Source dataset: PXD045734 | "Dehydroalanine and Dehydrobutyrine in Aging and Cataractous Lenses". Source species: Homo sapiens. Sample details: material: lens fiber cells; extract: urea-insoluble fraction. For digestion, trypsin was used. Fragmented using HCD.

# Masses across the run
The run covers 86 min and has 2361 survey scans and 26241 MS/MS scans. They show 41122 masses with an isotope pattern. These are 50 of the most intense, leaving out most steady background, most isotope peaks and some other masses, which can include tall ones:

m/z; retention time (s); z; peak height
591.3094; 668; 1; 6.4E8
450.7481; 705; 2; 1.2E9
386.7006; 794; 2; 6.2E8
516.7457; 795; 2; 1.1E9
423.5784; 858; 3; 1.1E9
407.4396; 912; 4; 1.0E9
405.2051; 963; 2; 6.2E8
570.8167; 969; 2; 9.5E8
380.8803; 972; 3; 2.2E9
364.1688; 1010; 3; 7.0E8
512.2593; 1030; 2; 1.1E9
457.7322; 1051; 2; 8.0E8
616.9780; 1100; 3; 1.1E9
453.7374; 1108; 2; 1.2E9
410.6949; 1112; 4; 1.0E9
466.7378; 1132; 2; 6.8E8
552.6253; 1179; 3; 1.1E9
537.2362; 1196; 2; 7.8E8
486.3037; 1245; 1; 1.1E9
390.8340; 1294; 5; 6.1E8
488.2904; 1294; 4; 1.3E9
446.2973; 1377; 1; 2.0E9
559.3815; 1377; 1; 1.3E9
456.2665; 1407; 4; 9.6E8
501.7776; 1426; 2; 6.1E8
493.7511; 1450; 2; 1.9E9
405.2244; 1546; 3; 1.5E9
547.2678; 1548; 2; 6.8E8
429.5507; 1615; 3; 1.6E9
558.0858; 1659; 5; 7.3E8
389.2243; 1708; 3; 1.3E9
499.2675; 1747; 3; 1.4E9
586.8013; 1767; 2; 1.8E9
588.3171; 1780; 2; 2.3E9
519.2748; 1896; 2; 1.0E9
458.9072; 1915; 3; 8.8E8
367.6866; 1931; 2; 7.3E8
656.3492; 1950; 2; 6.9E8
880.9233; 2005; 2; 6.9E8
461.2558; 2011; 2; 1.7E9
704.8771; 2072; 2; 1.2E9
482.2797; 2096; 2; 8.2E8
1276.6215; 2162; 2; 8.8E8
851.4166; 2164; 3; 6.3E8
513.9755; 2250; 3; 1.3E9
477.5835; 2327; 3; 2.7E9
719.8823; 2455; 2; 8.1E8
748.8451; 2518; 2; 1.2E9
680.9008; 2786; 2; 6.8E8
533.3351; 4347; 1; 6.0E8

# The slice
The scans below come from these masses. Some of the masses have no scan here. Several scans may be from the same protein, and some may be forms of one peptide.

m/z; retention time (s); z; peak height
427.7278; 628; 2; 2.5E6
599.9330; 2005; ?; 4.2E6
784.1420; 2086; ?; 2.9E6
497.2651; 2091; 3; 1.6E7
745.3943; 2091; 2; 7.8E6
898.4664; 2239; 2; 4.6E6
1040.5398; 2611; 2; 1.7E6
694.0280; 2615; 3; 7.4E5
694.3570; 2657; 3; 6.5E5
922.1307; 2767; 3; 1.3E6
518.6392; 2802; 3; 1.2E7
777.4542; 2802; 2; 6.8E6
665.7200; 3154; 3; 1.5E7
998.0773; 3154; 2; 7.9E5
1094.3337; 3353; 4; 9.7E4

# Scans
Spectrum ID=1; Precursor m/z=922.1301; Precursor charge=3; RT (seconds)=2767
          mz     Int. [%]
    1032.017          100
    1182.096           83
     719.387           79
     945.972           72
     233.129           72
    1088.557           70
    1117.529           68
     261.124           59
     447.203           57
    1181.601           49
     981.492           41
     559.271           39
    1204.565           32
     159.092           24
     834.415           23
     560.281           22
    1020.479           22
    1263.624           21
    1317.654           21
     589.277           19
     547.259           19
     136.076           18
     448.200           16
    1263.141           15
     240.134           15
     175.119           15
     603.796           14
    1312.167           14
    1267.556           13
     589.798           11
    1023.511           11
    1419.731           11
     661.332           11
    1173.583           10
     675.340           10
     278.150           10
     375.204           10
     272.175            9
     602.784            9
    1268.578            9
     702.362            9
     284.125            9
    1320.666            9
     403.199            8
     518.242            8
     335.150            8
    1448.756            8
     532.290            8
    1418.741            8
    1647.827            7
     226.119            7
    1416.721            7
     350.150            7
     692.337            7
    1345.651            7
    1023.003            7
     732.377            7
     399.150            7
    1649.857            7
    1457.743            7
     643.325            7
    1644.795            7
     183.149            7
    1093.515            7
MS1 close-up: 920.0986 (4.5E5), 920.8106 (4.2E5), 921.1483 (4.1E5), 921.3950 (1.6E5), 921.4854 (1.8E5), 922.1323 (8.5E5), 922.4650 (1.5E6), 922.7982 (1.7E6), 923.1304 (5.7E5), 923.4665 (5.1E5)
Candidate sequences: unassigned

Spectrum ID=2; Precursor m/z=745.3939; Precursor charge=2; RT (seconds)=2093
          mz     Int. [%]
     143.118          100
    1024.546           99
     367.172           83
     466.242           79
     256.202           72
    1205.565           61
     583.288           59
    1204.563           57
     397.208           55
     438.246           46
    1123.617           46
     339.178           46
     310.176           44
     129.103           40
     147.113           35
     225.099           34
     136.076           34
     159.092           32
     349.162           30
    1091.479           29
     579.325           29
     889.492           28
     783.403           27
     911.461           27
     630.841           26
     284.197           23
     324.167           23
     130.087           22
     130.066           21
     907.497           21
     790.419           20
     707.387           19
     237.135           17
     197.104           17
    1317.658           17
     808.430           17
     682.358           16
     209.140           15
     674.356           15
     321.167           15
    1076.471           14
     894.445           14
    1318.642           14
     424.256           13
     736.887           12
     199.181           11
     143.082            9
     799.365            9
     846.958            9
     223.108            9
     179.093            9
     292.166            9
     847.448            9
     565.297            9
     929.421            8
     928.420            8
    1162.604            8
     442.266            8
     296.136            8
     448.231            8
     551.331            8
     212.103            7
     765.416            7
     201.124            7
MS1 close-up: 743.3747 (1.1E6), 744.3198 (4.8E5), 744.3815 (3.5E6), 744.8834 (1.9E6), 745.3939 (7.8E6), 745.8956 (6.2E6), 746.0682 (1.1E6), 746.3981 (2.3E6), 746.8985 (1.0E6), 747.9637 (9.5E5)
Candidate sequences: {"AASHVLQTVWSYK": "99%"}
From: Splicing regulator ARVCF (ARVCF, O00192)
Fragment ions: [(147.113, "y1"), (310.176, "y2"), (397.208, "y3"), (583.288, "y4"), (682.358, "y5"), (783.403, "y6"), (911.461, "y7"), (1024.546, "y8"), (1123.617, "y9"), (630.841, "y10++"), (674.356, "y11++"), (143.082, "b2"), (367.172, "b4"), (466.242, "b5"), (579.325, "b6"), (707.387, "b7"), (808.430, "b8"), (907.497, "b9"), (129.103, "y1-H2O"), (130.087, "y1-NH3"), (292.166, "y2-H2O"), (212.103, "b3-H2O"), (349.162, "b4-H2O"), (448.231, "b5-H2O"), (790.419, "b8-H2O"), (889.492, "b9-H2O"), (1162.604, "b11-H2O"), (339.178, "a4"), (438.246, "a5"), (551.331, "a6"), (736.887, "precursor-NH3++"), (197.104, "internal SH-CO"), (201.124, "internal TV"), (209.140, "internal HV-CO"), (225.099, "internal SH"), (237.135, "internal HV"), (296.136, "internal ASH"), (324.167, "internal SHV"), (442.266, "internal VLQT"), (136.076, "Y immonium"), (159.092, "W immonium")]

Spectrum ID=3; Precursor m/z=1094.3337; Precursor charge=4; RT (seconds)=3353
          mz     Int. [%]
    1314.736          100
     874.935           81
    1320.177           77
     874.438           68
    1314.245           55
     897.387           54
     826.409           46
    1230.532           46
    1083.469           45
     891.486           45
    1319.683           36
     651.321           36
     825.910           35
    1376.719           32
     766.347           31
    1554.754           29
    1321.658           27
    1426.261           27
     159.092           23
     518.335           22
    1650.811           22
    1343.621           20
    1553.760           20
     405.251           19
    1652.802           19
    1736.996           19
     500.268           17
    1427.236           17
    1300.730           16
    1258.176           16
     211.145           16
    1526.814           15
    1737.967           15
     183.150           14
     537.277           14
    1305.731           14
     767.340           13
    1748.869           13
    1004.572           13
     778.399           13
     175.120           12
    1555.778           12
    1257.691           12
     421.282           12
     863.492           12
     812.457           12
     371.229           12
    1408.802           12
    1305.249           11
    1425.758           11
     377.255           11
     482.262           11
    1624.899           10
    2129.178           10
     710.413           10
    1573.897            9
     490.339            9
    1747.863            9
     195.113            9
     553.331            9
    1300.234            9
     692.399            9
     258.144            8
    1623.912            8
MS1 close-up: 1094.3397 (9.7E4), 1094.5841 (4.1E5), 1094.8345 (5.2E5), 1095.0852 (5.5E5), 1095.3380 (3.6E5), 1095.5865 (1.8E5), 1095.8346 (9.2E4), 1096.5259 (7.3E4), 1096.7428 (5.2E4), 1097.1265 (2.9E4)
Candidate sequences: {"EKLEPITLQSGQSLVLPC[+57.0215]RPPIGLPPPIIFWMDNSFQR": "99%"}
From: Neuronal cell adhesion molecule (NRCAM, Q92823)
Fragment ions: [(175.120, "y1"), (537.277, "y4"), (651.321, "y5"), (766.347, "y6"), (897.387, "y7"), (1083.469, "y8"), (1230.532, "y9"), (1343.621, "y10"), (1553.760, "y12"), (1650.811, "y13"), (825.910, "y13++"), (1747.863, "y14"), (874.438, "y14++"), (1319.683, "y22++"), (1425.758, "y24++"), (258.144, "b2"), (371.229, "b3"), (500.268, "b4"), (710.413, "b6"), (1623.912, "b15"), (812.457, "b15++"), (1736.996, "b16"), (1257.691, "b23++"), (1314.245, "b24++"), (482.262, "b4-H2O"), (692.399, "b6-H2O"), (1305.731, "b24-NH3++"), (183.150, "internal PI-CO"), (195.113, "internal PP"), (211.145, "internal PI"), (405.251, "internal LPPP"), (421.282, "internal PPII"), (518.335, "internal PPPII"), (553.331, "internal PITLQ"), (159.092, "W immonium"), (826.409, "y13++ isotope"), (874.935, "y14++ isotope"), (1314.736, "b24++ isotope"), (1320.177, "y22++ isotope"), (1426.261, "y24++ isotope"), (1554.754, "y12 isotope"), (1748.869, "y14 isotope")]

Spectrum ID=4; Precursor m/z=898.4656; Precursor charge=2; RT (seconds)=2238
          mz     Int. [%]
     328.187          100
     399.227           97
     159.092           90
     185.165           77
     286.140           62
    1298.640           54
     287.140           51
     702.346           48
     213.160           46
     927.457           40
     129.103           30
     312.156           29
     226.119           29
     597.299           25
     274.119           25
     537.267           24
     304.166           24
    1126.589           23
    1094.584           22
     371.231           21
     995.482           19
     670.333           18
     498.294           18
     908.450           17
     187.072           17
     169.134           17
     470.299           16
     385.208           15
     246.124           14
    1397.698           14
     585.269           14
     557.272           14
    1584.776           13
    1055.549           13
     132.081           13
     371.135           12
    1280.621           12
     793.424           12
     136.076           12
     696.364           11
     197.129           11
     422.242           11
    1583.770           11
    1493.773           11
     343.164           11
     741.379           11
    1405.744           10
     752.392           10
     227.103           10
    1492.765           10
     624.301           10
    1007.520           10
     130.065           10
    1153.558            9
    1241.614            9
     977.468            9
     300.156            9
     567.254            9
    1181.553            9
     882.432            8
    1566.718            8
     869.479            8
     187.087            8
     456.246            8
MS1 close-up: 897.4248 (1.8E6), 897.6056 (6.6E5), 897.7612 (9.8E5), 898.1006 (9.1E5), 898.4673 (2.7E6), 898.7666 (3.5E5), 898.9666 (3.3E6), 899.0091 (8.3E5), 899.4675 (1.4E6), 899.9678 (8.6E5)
Candidate sequences: {"LVDAVGDAKPQPVDSWV": "99%"}
From: Splicing regulator ARVCF (ARVCF, O00192)
Fragment ions: [(304.166, "y2"), (702.346, "y6"), (927.457, "y8"), (1055.549, "y9"), (1126.589, "y10"), (1241.614, "y11"), (1298.640, "y12"), (1397.698, "y13"), (1583.770, "y15"), (213.160, "b2"), (328.187, "b3"), (399.227, "b4"), (498.294, "b5"), (741.379, "b8"), (869.479, "b9"), (1094.584, "b11"), (1405.744, "b14"), (1492.765, "b15"), (1280.621, "y12-H2O"), (185.165, "a2"), (371.231, "a4"), (470.299, "a5"), (169.134, "internal PV-CO"), (187.072, "internal DA"), (197.129, "internal PV"), (226.119, "internal PQ"), (246.124, "internal SW-CO"), (274.119, "internal SW"), (286.140, "internal VDA"), (312.156, "internal PVD"), (343.164, "internal DAVG"), (385.208, "internal VDAV"), (422.242, "internal PQPV"), (537.267, "internal PQPVD"), (585.269, "internal PVDSW"), (624.301, "internal PQPVDS"), (159.092, "W immonium"), (1493.773, "b15 isotope"), (1584.776, "y15 isotope")]

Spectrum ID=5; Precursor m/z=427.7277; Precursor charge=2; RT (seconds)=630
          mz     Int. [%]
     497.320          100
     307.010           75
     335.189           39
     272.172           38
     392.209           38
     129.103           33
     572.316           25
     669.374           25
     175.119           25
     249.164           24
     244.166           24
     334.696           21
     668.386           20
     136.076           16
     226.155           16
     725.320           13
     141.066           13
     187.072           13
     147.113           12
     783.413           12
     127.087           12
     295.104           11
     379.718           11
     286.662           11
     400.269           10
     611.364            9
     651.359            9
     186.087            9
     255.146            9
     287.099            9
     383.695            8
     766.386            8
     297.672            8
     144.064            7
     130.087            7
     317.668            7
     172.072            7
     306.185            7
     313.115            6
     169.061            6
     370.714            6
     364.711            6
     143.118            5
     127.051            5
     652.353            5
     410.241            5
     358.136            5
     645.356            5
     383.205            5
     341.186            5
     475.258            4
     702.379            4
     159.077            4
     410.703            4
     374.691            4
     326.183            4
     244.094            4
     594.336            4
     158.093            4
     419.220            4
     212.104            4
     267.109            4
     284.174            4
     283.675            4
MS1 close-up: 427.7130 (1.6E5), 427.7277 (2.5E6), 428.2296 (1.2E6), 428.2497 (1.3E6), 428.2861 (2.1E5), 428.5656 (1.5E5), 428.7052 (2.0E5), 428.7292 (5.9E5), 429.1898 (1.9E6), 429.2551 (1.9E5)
Candidate sequences: {"AN[+0.9840]GNPKPR": "90%"}
From: Neuronal cell adhesion molecule (NRCAM, Q92823)
Fragment ions: [(175.119, "y1"), (272.172, "y2"), (400.269, "y3"), (497.320, "y4"), (249.164, "y4++"), (611.364, "y5"), (306.185, "y5++"), (668.386, "y6"), (334.696, "y6++"), (783.413, "y7"), (392.209, "y7++"), (187.072, "b2"), (244.094, "b3"), (358.136, "b4"), (158.093, "y1-NH3"), (255.146, "y2-NH3"), (594.336, "y5-NH3"), (297.672, "y5-NH3++"), (651.359, "y6-NH3"), (326.183, "y6-NH3++"), (766.386, "y7-NH3"), (383.695, "y7-NH3++"), (169.061, "b2-H2O"), (159.077, "a2"), (419.220, "precursor-NH3++"), (172.072, "internal GN"), (212.104, "internal NP"), (226.155, "internal PK"), (287.099, "internal N[+0.9840]GN")]

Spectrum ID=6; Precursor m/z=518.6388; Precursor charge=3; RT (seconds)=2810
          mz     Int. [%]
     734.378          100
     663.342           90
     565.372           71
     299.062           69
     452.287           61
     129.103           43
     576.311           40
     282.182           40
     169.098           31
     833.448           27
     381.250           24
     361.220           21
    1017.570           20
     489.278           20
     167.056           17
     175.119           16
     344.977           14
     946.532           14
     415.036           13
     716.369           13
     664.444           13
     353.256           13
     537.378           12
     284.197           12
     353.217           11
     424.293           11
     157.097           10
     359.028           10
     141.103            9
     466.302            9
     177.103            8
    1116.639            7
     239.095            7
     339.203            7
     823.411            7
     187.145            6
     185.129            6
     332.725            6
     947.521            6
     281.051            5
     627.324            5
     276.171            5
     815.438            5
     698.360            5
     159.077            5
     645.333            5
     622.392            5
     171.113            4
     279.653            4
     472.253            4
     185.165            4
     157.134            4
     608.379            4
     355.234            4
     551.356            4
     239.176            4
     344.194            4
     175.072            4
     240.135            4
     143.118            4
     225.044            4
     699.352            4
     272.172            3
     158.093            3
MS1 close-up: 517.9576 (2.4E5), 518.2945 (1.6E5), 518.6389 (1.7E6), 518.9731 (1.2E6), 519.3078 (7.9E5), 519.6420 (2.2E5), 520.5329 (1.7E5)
Candidate sequences: {"GVPALVALVASSQSVR": "99%"}
From: Splicing regulator ARVCF (ARVCF, O00192)
Fragment ions: [(175.119, "y1"), (361.220, "y3"), (489.278, "y4"), (576.311, "y5"), (663.342, "y6"), (734.378, "y7"), (833.448, "y8"), (946.532, "y9"), (1017.570, "y10"), (1116.639, "y11"), (157.097, "b2"), (608.379, "b7"), (158.093, "y1-NH3"), (344.194, "y3-NH3"), (472.253, "y4-NH3"), (279.653, "y5-H2O++"), (645.333, "y6-H2O"), (716.369, "y7-H2O"), (815.438, "y8-H2O"), (129.103, "a2"), (141.103, "internal PA-CO"), (143.118, "internal VA-CO"), (157.134, "internal AL-CO"), (159.077, "internal AS"), (169.098, "internal PA"), (171.113, "internal VA"), (175.072, "internal SS"), (185.129, "internal AL"), (282.182, "internal PAL"), (284.197, "internal ALV"), (355.234, "internal ALVA"), (381.250, "internal VPAL"), (452.287, "internal PALVA"), (565.372, "internal PALVAL")]

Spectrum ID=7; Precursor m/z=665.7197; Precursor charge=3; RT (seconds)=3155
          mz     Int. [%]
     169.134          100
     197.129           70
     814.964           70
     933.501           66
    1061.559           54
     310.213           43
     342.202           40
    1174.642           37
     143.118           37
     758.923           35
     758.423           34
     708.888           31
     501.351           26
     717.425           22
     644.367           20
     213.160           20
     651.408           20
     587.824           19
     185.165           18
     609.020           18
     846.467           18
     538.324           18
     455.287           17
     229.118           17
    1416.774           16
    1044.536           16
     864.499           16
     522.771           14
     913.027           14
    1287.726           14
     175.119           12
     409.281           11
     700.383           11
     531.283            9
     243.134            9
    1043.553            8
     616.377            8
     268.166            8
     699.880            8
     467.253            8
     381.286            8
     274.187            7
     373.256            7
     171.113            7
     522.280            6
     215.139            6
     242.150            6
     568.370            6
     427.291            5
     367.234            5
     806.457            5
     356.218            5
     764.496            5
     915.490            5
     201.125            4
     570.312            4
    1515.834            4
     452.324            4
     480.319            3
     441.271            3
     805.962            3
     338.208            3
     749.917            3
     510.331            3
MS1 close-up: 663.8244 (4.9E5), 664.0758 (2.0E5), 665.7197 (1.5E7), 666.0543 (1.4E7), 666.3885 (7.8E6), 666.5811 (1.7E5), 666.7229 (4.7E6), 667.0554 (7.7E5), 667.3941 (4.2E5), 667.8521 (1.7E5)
Candidate sequences: {"GLPVLVELLQSETDKVVR": "99%"}
From: Splicing regulator ARVCF (ARVCF, O00192)
Fragment ions: [(175.119, "y1"), (274.187, "y2"), (373.256, "y3"), (501.351, "y4"), (616.377, "y5"), (717.425, "y6"), (846.467, "y7"), (933.501, "y8"), (467.253, "y8++"), (1061.559, "y9"), (531.283, "y9++"), (1174.642, "y10"), (587.824, "y10++"), (1287.726, "y11"), (644.367, "y11++"), (1416.774, "y12"), (708.888, "y12++"), (1515.834, "y13"), (758.423, "y13++"), (814.964, "y14++"), (864.499, "y15++"), (913.027, "y16++"), (609.020, "y16+++"), (171.113, "b2"), (268.166, "b3"), (367.234, "b4"), (480.319, "b5"), (915.490, "y8-H2O"), (1043.553, "y9-H2O"), (1044.536, "y9-NH3"), (522.280, "y9-H2O++"), (522.771, "y9-NH3++"), (699.880, "y12-H2O++"), (805.962, "y14-H2O++"), (806.457, "y14-NH3++"), (143.118, "a2"), (452.324, "a5"), (169.134, "internal PV-CO"), (185.165, "internal VL-CO"), (197.129, "internal PV"), (201.125, "internal VE-CO"), (213.160, "internal VL"), (215.139, "internal EL-CO"), (229.118, "internal VE"), (242.150, "internal LQ"), (243.134, "internal EL"), (310.213, "internal LPV"), (338.208, "internal ELL-H2O"), (342.202, "internal LVE"), (356.218, "internal ELL"), (409.281, "internal PVLV"), (441.271, "internal VLVE"), (455.287, "internal LVEL"), (538.324, "internal PVLVE"), (651.408, "internal PVLVEL"), (700.383, "y12-H2O++ isotope"), (758.923, "y13++ isotope")]

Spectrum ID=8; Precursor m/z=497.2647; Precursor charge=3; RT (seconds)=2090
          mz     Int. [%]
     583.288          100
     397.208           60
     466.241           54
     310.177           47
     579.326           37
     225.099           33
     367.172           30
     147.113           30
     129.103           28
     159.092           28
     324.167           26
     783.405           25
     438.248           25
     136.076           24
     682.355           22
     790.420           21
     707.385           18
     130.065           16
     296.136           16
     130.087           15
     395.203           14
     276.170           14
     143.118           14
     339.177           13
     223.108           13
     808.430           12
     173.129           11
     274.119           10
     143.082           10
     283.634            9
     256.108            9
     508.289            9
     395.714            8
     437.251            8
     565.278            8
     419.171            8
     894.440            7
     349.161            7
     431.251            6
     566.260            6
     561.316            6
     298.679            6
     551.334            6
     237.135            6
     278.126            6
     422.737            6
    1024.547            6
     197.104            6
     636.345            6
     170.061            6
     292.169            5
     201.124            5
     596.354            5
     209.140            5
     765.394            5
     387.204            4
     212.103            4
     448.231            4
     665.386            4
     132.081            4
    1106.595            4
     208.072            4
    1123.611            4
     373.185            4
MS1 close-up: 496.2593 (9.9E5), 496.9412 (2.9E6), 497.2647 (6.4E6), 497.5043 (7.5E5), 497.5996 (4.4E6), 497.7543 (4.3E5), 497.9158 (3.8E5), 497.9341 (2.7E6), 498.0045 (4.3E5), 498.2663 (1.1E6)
Same neutral mass as scan 2, at another charge and at about the same time. The peaks in common include scan 2's y1, y2, y3, y4, y5, y6, y8 and y9.
Candidate sequences: {"AASHVLQTVWSYK": "99%"}
From: Splicing regulator ARVCF (ARVCF, O00192)
Fragment ions: [(147.113, "y1"), (310.177, "y2"), (397.208, "y3"), (583.288, "y4"), (682.355, "y5"), (783.405, "y6"), (1024.547, "y8"), (1123.611, "y9"), (143.082, "b2"), (367.172, "b4"), (466.241, "b5"), (579.326, "b6"), (707.385, "b7"), (808.430, "b8"), (129.103, "y1-H2O"), (130.087, "y1-NH3"), (292.169, "y2-H2O"), (565.278, "y4-H2O"), (566.260, "y4-NH3"), (283.634, "y4-NH3++"), (765.394, "y6-H2O"), (894.440, "y7-NH3"), (1106.595, "y9-NH3"), (212.103, "b3-H2O"), (349.161, "b4-H2O"), (448.231, "b5-H2O"), (561.316, "b6-H2O"), (790.420, "b8-H2O"), (395.714, "b8-H2O++"), (339.177, "a4"), (438.248, "a5"), (551.334, "a6"), (173.129, "internal TV-CO"), (197.104, "internal SH-CO"), (201.124, "internal TV"), (209.140, "internal HV-CO"), (225.099, "internal SH"), (237.135, "internal HV"), (256.108, "internal WS-H2O"), (274.119, "internal WS"), (278.126, "internal ASH-H2O"), (296.136, "internal ASH"), (324.167, "internal SHV"), (373.185, "internal VWS"), (387.204, "internal TVW"), (395.203, "internal ASHV"), (437.251, "internal SHVL"), (136.076, "Y immonium"), (159.092, "W immonium")]

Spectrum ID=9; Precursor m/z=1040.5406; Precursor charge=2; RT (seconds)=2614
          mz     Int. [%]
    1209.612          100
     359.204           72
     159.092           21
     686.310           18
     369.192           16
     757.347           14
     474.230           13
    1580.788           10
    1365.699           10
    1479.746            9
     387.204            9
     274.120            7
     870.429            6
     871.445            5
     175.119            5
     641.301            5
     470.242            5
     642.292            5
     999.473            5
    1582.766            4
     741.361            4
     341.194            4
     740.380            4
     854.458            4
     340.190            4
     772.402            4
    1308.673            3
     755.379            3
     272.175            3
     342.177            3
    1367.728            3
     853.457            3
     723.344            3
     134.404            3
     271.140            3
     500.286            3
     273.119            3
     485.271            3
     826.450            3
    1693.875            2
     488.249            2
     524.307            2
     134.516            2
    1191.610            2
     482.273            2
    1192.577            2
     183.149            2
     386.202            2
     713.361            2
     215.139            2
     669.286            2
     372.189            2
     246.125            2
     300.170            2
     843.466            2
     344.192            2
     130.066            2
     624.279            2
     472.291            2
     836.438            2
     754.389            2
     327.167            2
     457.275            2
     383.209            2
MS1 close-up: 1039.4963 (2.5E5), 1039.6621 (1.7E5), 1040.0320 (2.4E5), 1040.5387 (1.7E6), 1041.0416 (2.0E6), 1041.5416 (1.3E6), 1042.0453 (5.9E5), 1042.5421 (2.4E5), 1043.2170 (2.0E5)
Candidate sequences: {"ISWLTNGVPIEIAPDDPSR": "99%"}
From: Neuronal cell adhesion molecule (NRCAM, Q92823)
Fragment ions: [(175.119, "y1"), (359.204, "y3"), (474.230, "y4"), (686.310, "y6"), (757.347, "y7"), (870.429, "y8"), (999.473, "y9"), (1209.612, "y11"), (1308.673, "y12"), (1365.699, "y13"), (1479.746, "y14"), (740.380, "y14++"), (1580.788, "y15"), (1693.875, "y16"), (387.204, "b3"), (500.286, "b4"), (772.402, "b7"), (341.194, "y3-H2O"), (342.177, "y3-NH3"), (669.286, "y6-NH3"), (1191.610, "y11-H2O"), (1192.577, "y11-NH3"), (369.192, "b3-H2O"), (482.273, "b4-H2O"), (754.389, "b7-H2O"), (755.379, "b7-NH3"), (853.457, "b8-H2O"), (472.291, "a4"), (215.139, "internal LT"), (246.125, "internal SW-CO"), (271.140, "internal NGV"), (272.175, "internal WL-CO"), (273.119, "internal TNG"), (274.120, "internal SW"), (300.170, "internal WL"), (372.189, "internal TNGV"), (386.202, "internal LTNG"), (488.249, "internal SWLT"), (524.307, "internal PIEIA"), (159.092, "W immonium")]

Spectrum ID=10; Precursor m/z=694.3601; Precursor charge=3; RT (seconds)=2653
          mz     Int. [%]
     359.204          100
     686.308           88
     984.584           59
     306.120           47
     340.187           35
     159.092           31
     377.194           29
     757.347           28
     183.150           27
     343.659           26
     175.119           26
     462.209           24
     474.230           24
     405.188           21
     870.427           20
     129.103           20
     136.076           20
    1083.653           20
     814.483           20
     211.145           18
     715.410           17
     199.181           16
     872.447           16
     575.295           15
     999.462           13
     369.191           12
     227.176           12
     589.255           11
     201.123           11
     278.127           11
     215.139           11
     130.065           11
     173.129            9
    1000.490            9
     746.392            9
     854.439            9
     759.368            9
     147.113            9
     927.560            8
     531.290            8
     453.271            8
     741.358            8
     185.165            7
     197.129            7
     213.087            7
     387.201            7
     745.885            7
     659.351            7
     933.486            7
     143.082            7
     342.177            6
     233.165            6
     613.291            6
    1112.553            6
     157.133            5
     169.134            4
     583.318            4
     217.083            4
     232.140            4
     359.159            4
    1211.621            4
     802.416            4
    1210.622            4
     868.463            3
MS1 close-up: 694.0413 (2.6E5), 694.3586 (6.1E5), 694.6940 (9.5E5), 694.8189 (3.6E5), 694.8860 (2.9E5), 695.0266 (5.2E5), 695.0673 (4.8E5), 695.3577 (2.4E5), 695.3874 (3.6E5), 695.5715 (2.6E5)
Relative to scan 9, this peptide measures about 0.99 Da heavier. Recurring here: that scan's b3, y1, y3, y4, y6, y7, y8 and y9.
Candidate sequences: {"ISWLTN[+0.9840]GVPIEIAPDDPSR": "95%"}
From: Neuronal cell adhesion molecule (NRCAM, Q92823)
Fragment ions: [(175.119, "y1"), (359.204, "y3"), (474.230, "y4"), (589.255, "y5"), (686.308, "y6"), (343.659, "y6++"), (757.347, "y7"), (870.427, "y8"), (999.462, "y9"), (1112.553, "y10"), (201.123, "b2"), (387.201, "b3"), (872.447, "b8"), (1211.621, "b11"), (342.177, "y3-NH3"), (369.191, "b3-H2O"), (583.318, "b5-H2O"), (854.439, "b8-H2O"), (173.129, "a2"), (169.134, "internal VP-CO"), (183.150, "internal PI-CO"), (197.129, "internal VP"), (211.145, "internal PI"), (213.087, "internal PD"), (215.139, "internal LT"), (217.083, "internal TN[+0.9840]"), (340.187, "internal PIE"), (453.271, "internal PIEI"), (159.092, "W immonium")]

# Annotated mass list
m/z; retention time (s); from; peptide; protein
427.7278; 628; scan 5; AN[+0.9840]GNPKPR; NRCAM
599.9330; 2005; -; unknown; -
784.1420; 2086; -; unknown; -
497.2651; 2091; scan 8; AASHVLQTVWSYK; ARVCF
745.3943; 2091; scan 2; AASHVLQTVWSYK; ARVCF
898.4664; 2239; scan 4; LVDAVGDAKPQPVDSWV; ARVCF
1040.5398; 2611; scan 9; ISWLTNGVPIEIAPDDPSR; NRCAM
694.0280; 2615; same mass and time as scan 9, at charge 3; ISWLTNGVPIEIAPDDPSR; NRCAM
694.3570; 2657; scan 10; ISWLTN[+0.9840]GVPIEIAPDDPSR; NRCAM
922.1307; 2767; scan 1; unknown; -
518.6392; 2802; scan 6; GVPALVALVASSQSVR; ARVCF
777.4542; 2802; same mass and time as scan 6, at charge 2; GVPALVALVASSQSVR; ARVCF
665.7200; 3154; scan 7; GLPVLVELLQSETDKVVR; ARVCF
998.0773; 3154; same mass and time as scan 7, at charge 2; GLPVLVELLQSETDKVVR; ARVCF
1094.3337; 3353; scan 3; EKLEPITLQSGQSLVLPC[+57.0215]RPPIGLPPPIIFWMDNSFQR; NRCAM

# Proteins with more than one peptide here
- Scans 2, 4, 6, 7 and 8: 4 peptides of Splicing regulator ARVCF (ARVCF, O00192). These scans cover residues 710-727, 802-817, 821-833 and 946-962 of its 962 residues.
- Scans 3, 5, 9 and 10: 3 peptides of Neuronal cell adhesion molecule (NRCAM, Q92823). These scans cover residues 150-187 and 384-410 of its 1304 residues.